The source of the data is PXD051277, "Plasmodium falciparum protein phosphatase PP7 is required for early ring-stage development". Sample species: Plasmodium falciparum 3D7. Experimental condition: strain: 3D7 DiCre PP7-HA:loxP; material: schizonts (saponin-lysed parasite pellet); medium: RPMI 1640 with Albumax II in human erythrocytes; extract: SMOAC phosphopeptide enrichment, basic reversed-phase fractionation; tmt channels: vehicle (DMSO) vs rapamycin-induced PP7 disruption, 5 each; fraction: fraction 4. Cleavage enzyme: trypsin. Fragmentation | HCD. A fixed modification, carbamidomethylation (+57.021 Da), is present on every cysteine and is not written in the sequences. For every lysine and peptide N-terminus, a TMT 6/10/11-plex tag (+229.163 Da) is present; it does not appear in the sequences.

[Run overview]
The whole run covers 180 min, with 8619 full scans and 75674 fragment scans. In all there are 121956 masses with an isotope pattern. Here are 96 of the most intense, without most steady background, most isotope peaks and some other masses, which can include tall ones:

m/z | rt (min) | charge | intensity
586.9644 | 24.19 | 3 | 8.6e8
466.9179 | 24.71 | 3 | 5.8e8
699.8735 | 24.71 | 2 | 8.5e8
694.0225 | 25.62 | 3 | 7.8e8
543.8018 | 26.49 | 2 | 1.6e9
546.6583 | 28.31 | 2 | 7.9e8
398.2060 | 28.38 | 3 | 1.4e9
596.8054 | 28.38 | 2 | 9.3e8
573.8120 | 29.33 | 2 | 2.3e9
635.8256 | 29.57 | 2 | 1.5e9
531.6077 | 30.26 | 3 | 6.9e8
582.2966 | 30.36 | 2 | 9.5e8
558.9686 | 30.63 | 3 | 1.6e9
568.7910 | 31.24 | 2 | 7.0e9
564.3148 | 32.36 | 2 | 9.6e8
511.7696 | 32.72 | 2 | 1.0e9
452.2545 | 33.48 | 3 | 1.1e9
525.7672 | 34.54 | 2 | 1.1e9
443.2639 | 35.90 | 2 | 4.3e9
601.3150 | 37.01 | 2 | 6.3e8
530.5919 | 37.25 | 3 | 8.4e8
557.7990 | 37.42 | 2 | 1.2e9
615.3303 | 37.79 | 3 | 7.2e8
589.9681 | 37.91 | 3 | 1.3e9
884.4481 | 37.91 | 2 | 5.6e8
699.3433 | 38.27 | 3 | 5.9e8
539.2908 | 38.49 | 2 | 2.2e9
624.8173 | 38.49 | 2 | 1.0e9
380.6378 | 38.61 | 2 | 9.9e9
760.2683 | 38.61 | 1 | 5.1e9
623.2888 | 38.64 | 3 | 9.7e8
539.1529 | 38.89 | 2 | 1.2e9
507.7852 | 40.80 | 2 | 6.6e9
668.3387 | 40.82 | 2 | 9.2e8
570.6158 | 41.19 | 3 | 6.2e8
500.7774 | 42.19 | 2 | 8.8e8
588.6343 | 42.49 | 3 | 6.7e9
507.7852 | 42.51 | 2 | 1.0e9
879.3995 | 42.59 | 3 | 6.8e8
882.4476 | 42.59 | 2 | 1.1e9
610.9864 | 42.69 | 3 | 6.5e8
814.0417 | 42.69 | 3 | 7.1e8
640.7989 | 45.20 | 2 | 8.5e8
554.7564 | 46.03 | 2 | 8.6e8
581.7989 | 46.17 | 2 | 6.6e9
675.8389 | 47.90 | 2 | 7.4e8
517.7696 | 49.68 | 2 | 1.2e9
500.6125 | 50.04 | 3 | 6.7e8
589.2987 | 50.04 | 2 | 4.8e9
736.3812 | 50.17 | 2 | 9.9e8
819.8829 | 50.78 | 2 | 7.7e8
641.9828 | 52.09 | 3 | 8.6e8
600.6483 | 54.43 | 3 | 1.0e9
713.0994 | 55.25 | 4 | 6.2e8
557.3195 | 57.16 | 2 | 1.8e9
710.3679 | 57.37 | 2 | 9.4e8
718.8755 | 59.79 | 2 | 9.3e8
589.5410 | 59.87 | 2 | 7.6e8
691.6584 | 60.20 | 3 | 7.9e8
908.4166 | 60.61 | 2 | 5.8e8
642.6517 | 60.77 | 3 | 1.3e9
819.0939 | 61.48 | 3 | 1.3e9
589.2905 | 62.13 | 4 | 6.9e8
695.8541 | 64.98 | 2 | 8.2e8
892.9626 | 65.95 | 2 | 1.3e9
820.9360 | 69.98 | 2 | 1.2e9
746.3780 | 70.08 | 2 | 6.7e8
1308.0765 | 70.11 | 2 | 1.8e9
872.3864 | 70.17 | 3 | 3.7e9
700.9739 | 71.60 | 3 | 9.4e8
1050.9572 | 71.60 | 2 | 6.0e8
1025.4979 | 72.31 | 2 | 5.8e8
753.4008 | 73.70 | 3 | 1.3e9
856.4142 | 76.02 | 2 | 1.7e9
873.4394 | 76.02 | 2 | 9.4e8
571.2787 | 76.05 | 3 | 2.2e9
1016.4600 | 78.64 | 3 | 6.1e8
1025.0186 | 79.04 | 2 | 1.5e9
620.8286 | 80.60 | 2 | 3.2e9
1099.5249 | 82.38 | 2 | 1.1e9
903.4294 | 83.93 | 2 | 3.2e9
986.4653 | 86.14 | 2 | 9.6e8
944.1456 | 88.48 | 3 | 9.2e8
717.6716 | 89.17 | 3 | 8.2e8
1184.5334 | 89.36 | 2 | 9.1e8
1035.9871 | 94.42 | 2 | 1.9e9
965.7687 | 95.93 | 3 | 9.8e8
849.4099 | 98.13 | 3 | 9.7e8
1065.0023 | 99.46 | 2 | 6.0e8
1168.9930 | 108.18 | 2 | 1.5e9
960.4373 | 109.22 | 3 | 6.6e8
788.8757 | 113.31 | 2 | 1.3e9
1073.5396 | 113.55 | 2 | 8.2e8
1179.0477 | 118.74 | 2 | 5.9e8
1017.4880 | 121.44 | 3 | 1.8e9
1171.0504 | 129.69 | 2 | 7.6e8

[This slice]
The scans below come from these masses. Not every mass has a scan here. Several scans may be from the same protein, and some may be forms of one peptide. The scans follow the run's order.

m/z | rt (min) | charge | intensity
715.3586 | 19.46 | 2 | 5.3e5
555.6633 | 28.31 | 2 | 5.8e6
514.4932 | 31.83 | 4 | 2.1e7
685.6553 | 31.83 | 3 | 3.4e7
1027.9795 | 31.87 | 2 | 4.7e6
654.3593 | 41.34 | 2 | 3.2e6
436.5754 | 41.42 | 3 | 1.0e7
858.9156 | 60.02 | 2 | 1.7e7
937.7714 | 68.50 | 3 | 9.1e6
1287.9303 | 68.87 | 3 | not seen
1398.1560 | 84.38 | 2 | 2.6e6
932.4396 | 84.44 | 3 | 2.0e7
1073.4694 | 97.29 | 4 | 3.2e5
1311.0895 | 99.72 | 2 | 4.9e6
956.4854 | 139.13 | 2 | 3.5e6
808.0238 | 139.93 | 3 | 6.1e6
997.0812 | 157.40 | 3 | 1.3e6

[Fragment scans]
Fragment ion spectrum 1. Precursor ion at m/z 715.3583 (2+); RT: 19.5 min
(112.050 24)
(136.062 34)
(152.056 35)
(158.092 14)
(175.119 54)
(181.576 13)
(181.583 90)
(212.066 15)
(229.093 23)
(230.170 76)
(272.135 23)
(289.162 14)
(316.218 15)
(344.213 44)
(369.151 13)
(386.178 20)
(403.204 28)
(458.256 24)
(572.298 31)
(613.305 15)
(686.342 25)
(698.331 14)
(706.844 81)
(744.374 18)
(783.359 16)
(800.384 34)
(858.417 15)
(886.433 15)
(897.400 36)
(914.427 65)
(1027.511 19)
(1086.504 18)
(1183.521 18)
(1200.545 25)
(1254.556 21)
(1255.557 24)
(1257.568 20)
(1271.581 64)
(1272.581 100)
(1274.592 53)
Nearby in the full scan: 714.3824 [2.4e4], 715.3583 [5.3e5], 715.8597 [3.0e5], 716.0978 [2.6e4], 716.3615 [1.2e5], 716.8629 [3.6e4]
Ion assignments: prec-NH3++ = 706.844; tag ion = 230.170; y1 = 175.119; b1 = 344.213; b3 = 572.298; y3 = 403.204; b4 = 686.342; b2 = 458.256; y2-NH3 = 272.135; y3-NH3 = 386.178; b7 = 1027.511; y9 = 1086.504; y6 = 744.374; y7 = 858.417; a1 = 316.218; y1-NH3 = 158.092; y2 = 289.162
Proposed peptides:
1. NNNNINNNNR, 0.95
Protein: RAP domain-containing protein (PF3D7_0523700, Q8I3M8)

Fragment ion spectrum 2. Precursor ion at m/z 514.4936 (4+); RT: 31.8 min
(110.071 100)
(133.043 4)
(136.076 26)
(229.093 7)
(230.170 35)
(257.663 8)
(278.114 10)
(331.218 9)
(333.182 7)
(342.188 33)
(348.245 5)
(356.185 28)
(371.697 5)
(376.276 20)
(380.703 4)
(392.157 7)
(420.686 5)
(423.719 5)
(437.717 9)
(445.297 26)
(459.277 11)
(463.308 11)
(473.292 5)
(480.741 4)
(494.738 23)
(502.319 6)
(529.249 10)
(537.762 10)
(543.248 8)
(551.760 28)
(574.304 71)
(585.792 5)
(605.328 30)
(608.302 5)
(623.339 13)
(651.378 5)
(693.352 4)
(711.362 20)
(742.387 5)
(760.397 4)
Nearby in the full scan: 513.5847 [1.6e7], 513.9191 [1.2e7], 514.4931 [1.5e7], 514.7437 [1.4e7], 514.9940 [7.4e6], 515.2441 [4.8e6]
Ion assignments: immonium H = 110.071; b3 = 574.304; tag ion = 230.170; y3-H3PO4 = 605.328; b7++ = 551.760; b4++ = 356.185; y2-H3PO4 = 445.297; immonium Y = 136.076; b6++ = 494.738; y1 = 376.276; b4 = 711.362; b2 = 459.277; internal YN = 278.114; b1 = 331.218; b5++ = 437.717; b7-NH3++ = 543.248; internal NN = 229.093; internal YNN = 392.157; y4++ = 420.686; y4-H3PO4++ = 371.697; y4-H3PO4 = 742.387; b8++ = 608.302; immonium C(cam) = 133.043; b4-H2O = 693.352
Proposed peptides:
1. TQDHYNNIHCS[Phospho]K, 0.99
Protein: Multidrug resistance-associated protein 2 (PF3D7_1229100, Q8I5C7)

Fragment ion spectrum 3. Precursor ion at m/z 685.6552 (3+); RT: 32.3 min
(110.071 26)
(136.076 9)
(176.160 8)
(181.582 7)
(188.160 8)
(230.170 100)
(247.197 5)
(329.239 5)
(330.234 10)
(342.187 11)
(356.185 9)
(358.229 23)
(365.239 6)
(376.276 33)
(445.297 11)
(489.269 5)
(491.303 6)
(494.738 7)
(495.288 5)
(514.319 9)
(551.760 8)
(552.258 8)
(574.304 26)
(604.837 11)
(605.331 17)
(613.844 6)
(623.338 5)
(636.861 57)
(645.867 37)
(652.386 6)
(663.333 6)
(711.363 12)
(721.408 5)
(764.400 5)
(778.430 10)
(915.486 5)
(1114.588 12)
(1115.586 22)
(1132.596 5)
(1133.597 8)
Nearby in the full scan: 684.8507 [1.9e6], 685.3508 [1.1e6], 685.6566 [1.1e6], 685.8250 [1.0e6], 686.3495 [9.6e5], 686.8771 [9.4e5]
The same neutral mass as scan 2, in a different charge state. The peaks in common include scan 2's b3, b4, b4++, b6++, b7++ and y1.
Ion assignments: tag ion = 230.170; y1 = 376.276; b3 = 574.304; immonium H = 110.071; y3-H3PO4 = 605.331; b4 = 711.363; y2-H3PO4 = 445.297; b4++ = 356.185; immonium Y = 136.076; b7++ isotope = 552.258; b7++ = 551.760; b6++ = 494.738
Proposed peptides:
1. TQDHYNNIHCS[Phospho]K, 0.98
Protein: Multidrug resistance-associated protein 2 (PF3D7_1229100, Q8I5C7)

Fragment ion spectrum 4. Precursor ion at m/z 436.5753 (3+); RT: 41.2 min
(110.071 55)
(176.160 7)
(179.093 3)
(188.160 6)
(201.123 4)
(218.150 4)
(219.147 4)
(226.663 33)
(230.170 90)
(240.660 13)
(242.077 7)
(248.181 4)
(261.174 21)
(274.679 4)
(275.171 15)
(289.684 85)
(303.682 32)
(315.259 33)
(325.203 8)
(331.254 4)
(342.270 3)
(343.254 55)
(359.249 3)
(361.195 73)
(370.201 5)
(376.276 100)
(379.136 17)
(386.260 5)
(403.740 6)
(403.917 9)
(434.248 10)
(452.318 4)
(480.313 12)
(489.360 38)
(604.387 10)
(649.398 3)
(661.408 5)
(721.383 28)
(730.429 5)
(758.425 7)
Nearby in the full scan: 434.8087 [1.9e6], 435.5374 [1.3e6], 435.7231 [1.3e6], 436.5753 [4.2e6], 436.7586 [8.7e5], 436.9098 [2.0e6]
Ion assignments: y1 = 376.276; tag ion = 230.170; b5-H3PO4++ = 361.195; immonium H = 110.071; b1 = 343.254; y2 = 489.360; a1 = 315.259; b4-H3PO4++ = 303.682; b5-H3PO4 = 721.383; b3-H3PO4++ = 275.171; b2++ = 240.660; b2 = 480.313; y6-H3PO4++ = 434.248; y3 = 604.387; prec-H3PO4+++ = 403.917; y5-H3PO4 = 730.429; y4 = 661.408; a2 = 452.318; y1-NH3 = 359.249
Proposed peptides:
1. IHS[Phospho]GDIK, 0.99
Protein: Multidrug resistance-associated protein 2 (PF3D7_1229100, Q8I5C7)

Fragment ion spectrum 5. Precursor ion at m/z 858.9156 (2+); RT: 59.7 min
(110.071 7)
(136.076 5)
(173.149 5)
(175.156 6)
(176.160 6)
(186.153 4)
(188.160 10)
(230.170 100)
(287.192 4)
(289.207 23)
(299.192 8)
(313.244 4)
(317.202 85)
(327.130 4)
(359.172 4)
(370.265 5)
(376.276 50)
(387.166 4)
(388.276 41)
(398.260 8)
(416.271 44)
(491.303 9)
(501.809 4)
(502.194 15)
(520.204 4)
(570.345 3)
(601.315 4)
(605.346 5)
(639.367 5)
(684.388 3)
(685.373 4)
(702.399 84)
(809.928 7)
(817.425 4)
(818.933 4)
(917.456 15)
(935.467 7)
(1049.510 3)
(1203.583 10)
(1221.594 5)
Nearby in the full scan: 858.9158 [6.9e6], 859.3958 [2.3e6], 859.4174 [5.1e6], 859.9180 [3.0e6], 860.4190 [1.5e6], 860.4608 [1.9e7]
Ion assignments: tag ion = 230.170; b1 = 317.202; y4 = 702.399; y1 = 376.276; b2 = 416.271; a2 = 388.276; a1 = 289.207; b7-H3PO4 = 917.456; y9-H3PO4 = 1203.583; y2 = 491.303; b2-H2O = 398.260; prec-H3PO4++ = 809.928; y3 = 605.346; immonium Y = 136.076; b5-H3PO4 = 639.367; y5 = 817.425; internal DPN = 327.130; y4-NH3 = 685.373; y7-H3PO4 = 1049.510; y4-H2O = 684.388; b4 = 570.345
Proposed peptides:
1. SVPGS[Phospho]YDPNDK, 0.99
Protein: Multidrug resistance-associated protein 2 (PF3D7_1229100, Q8I5C7)

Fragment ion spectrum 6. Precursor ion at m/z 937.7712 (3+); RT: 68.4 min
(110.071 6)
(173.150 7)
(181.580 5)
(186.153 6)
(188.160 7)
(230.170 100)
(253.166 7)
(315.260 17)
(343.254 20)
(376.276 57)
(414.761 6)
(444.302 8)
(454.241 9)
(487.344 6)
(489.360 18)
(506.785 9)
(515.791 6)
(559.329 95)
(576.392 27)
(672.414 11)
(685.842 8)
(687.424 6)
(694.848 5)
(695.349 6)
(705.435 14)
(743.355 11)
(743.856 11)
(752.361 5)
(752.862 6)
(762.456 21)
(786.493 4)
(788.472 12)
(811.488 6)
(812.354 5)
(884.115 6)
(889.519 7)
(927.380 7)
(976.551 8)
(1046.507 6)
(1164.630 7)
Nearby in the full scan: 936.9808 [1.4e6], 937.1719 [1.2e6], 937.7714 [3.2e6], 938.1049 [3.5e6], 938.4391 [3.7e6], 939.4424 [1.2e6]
Ion assignments: tag ion = 230.170; b3 = 559.329; y1 = 376.276; y3 = 576.392; b1 = 343.254; y2 = 489.360; a1 = 315.260; y4 = 705.435; y5-CH4SO = 788.472; b11-H3PO4++ isotope = 743.856; b11-H3PO4++ = 743.355; b4 = 672.414; b7-H3PO4++ = 506.785; b2 = 444.302; y7-CH4SO = 976.551; b10-H3PO4++ = 685.842; y9-CH4SO = 1164.630; y6-CH4SO = 889.519; b5-NH3 = 811.488; y4-H2O = 687.424; b5++ = 414.761
Proposed peptides:
1. ITDIRS[Phospho]DNEDDSTSTM[Oxidation]ESIK, 0.30
2. ITDIRSDNEDDSTS[Phospho]TM[Oxidation]ESIK, 0.25
3. ITDIRSDNEDDS[Phospho]TSTM[Oxidation]ESIK, 0.20
4. ITDIRSDNEDDST[Phospho]STM[Oxidation]ESIK, 0.15
Localization is not certain.
Protein: Translocation associated membrane protein, putative (PF3D7_1403700, Q8IM57)

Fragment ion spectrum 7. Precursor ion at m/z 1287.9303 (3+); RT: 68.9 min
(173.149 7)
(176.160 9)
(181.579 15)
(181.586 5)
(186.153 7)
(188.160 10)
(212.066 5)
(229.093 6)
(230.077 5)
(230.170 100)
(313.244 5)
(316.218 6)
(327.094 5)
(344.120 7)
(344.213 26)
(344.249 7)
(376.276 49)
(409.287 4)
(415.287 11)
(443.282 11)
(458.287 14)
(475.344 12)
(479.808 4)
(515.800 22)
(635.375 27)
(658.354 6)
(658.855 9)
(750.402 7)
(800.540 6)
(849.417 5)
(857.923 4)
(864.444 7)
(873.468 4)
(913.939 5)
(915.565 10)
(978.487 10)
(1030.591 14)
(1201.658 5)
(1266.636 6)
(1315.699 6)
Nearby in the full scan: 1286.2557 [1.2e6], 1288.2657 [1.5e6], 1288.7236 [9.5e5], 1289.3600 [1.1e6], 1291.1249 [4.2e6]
Ion assignments: tag ion = 230.170; y1 = 376.276; y3 = 635.375; b1 = 344.213; b5++ = 515.800; b5 = 1030.591; b4++ = 458.287; y2 = 475.344; a2 = 415.287; b2 = 443.282; y6 = 978.487; b4 = 915.565; b8++ isotope = 658.855; y4 = 750.402; internal NND = 344.120; y5 = 864.444; internal NN = 229.093; a1 = 316.218; b3 = 800.540; b8++ = 658.354; b8 = 1315.699; internal ND = 230.077; b7 = 1201.658; b12-H3PO4++ = 857.923
Proposed peptides:
1. NVKDDGNNSS[Phospho]ENEVGGNNDVSSLNNDCVK, 0.50
2. NVKDDGNNS[Phospho]SENEVGGNNDVSSLNNDCVK, 0.35
3. NVKDDGNNSSENEVGGNNDVS[Phospho]SLNNDCVK, 0.05
4. NVKDDGNNSSENEVGGNNDVSS[Phospho]LNNDCVK, 0.05
Localization is not certain.
Protein: Uncharacterized protein (PF3D7_0921900, Q8I2T4)

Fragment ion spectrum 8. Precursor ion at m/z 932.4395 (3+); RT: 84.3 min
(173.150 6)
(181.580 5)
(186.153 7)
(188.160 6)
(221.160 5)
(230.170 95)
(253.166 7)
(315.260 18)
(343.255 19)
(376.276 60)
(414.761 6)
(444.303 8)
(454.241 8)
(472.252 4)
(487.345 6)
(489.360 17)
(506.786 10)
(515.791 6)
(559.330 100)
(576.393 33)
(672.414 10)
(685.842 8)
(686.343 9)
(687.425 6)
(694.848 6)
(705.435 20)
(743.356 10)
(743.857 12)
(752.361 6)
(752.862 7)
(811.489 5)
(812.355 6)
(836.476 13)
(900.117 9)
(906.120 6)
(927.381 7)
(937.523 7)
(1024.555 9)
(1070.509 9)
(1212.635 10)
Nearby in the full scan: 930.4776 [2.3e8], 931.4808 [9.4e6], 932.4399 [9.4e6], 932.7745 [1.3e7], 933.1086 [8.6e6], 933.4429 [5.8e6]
Ion assignments: b3 = 559.330; tag ion = 230.170; y1 = 376.276; y3 = 576.393; y4 = 705.435; b1 = 343.255; a1 = 315.260; y2 = 489.360; y5 = 836.476; b11-H3PO4++ isotope = 743.857; b7-H3PO4++ = 506.786; b11-H3PO4++ = 743.356; y9 = 1212.635; b4 = 672.414; y7 = 1024.555; b10-H3PO4++ isotope = 686.343; b2 = 444.303; b10-H3PO4++ = 685.842; y6 = 937.523; b5++ = 414.761; y4-H2O = 687.425; b5-NH3 = 811.489
Proposed peptides:
1. ITDIRS[Phospho]DNEDDSTSTMESIK, 0.90
Protein: Translocation associated membrane protein, putative (PF3D7_1403700, Q8IM57)

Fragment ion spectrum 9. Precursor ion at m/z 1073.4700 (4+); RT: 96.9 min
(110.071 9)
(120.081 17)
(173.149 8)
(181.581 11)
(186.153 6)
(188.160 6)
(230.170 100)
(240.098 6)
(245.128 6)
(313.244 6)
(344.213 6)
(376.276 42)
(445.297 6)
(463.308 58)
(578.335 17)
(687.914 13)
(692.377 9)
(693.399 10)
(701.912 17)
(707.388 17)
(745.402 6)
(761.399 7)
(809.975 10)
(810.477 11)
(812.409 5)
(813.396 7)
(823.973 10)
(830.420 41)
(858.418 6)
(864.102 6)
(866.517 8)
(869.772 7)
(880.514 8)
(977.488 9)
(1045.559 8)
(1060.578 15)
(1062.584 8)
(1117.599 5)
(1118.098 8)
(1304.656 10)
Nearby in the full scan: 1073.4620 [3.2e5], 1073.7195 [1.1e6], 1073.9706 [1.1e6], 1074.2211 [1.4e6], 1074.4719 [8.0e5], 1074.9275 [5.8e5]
Ion assignments: nothing assigned
Proposed peptides: unknown

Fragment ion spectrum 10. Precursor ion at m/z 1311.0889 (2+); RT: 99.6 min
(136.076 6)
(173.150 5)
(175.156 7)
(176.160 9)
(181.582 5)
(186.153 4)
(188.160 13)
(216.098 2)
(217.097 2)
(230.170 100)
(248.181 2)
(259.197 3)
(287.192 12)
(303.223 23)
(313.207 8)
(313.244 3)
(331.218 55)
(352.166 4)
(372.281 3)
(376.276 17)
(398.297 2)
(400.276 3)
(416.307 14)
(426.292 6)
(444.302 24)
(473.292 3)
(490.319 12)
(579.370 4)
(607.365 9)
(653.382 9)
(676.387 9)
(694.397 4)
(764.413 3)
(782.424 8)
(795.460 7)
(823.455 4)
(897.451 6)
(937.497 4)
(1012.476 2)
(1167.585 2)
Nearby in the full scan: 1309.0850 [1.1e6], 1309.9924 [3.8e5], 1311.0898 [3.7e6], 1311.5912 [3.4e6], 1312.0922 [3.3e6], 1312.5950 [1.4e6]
Ion assignments: tag ion = 230.170; b1 = 331.218; b2 = 444.302; a1 = 303.223; y1 = 376.276; a2 = 416.307; y2 = 490.319; b4-H3PO4 = 676.387; b3 = 607.365; y3 = 653.382; y4 = 782.424; b2-H2O = 426.292; immonium Y = 136.076; y5 = 897.451; a3 = 579.370; b6-H3PO4 = 937.497; b5-H3PO4 = 823.455; y2-NH3 = 473.292; y4-H2O = 764.413; internal NT = 216.098; b8-H3PO4 = 1167.585; y6 = 1012.476
Proposed peptides:
1. TIYS[Phospho]FNTEETNDDEYNK, 0.70
2. TIYSFNT[Phospho]EETNDDEYNK, 0.15
3. TIYSFNTEET[Phospho]NDDEYNK, 0.10
Localization is not certain.
Protein: Multidrug resistance-associated protein 2 (PF3D7_1229100, Q8I5C7)

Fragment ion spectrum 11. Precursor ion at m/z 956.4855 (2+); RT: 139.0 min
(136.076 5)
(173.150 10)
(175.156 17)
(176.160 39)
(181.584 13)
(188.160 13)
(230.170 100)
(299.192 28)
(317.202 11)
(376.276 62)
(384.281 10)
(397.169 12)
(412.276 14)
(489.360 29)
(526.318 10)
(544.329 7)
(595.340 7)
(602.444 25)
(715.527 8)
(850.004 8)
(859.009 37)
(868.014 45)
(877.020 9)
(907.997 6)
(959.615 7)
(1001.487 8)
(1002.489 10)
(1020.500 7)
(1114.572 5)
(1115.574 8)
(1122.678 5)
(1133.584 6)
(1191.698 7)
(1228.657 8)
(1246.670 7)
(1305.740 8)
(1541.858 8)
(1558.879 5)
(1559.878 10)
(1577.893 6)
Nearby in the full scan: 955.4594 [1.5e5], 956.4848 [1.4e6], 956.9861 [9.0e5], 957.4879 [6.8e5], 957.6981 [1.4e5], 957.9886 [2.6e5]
Ion assignments: tag ion = 230.170; y1 = 376.276; y2 = 489.360; y3 = 602.444; b2-H3PO4 = 412.276; b1 = 397.169; b3-H3PO4 = 526.318; y4 = 715.527; immonium Y = 136.076
Proposed peptides:
1. S[Phospho]INS[Phospho]YNEILIK, 0.50
2. S[Phospho]INSY[Phospho]NEILIK, 0.40
3. SINS[Phospho]Y[Phospho]NEILIK, 0.05
Localization is not certain.
Protein: Multidrug resistance-associated protein 2 (PF3D7_1229100, Q8I5C7)

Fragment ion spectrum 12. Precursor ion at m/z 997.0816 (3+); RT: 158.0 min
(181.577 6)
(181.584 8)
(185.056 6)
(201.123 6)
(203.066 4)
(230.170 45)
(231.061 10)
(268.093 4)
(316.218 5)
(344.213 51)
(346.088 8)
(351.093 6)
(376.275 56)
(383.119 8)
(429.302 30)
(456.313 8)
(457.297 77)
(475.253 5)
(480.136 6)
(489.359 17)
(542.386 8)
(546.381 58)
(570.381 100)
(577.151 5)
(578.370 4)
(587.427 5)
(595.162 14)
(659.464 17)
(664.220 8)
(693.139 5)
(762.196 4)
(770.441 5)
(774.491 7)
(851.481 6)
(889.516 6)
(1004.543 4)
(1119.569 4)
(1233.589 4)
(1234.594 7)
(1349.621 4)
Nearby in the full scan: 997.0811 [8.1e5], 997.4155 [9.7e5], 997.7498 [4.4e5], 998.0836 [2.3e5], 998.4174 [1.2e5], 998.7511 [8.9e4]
Ion assignments: nothing assigned
Proposed peptides: no reliable match

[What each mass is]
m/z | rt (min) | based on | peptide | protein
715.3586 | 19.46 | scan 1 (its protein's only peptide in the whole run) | NNNNINNNNR | RAP domain-containing protein (Q8I3M8) (rests on one peptide)
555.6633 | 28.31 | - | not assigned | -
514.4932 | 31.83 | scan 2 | TQDHYNNIHCS[Phospho]K | Multidrug resistance-associated protein 2 (Q8I5C7)
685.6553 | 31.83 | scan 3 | TQDHYNNIHCS[Phospho]K | Multidrug resistance-associated protein 2 (Q8I5C7)
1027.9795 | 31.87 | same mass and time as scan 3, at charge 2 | TQDHYNNIHCS[Phospho]K | Multidrug resistance-associated protein 2 (Q8I5C7)
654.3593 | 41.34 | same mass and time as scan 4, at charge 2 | IHS[Phospho]GDIK | Multidrug resistance-associated protein 2 (Q8I5C7)
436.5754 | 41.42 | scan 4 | IHS[Phospho]GDIK | Multidrug resistance-associated protein 2 (Q8I5C7)
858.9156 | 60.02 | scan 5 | SVPGS[Phospho]YDPNDK | Multidrug resistance-associated protein 2 (Q8I5C7)
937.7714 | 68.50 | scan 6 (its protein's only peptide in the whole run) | ITDIRS[Phospho]DNEDDSTSTM[Oxidation]ESIK (site uncertain) | Translocation associated membrane protein, putative (Q8IM57) (rests on one peptide)
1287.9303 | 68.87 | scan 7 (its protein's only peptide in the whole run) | NVKDDGNNSS[Phospho]ENEVGGNNDVSSLNNDCVK (site uncertain) | Uncharacterized protein (Q8I2T4) (rests on one peptide)
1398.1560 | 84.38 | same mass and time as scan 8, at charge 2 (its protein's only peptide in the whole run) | ITDIRS[Phospho]DNEDDSTSTMESIK | Translocation associated membrane protein, putative (Q8IM57) (rests on one peptide)
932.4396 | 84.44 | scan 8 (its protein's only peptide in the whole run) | ITDIRS[Phospho]DNEDDSTSTMESIK | Translocation associated membrane protein, putative (Q8IM57) (rests on one peptide)
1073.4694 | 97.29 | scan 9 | not assigned | -
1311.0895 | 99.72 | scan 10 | TIYS[Phospho]FNTEETNDDEYNK (site uncertain) | Multidrug resistance-associated protein 2 (Q8I5C7)
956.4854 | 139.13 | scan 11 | S[Phospho]INS[Phospho]YNEILIK (site uncertain) | Multidrug resistance-associated protein 2 (Q8I5C7)
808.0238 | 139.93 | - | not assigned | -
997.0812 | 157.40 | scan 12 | not assigned | -

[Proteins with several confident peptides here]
- Scans 2, 3, 4, 5, 10 and 11: 5 peptides of Multidrug resistance-associated protein 2 (PF3D7_1229100, Q8I5C7). These scans cover residues 1215-1226, 1247-1253, 1271-1287, 1317-1327 and 1755-1765 of its 2108 residues.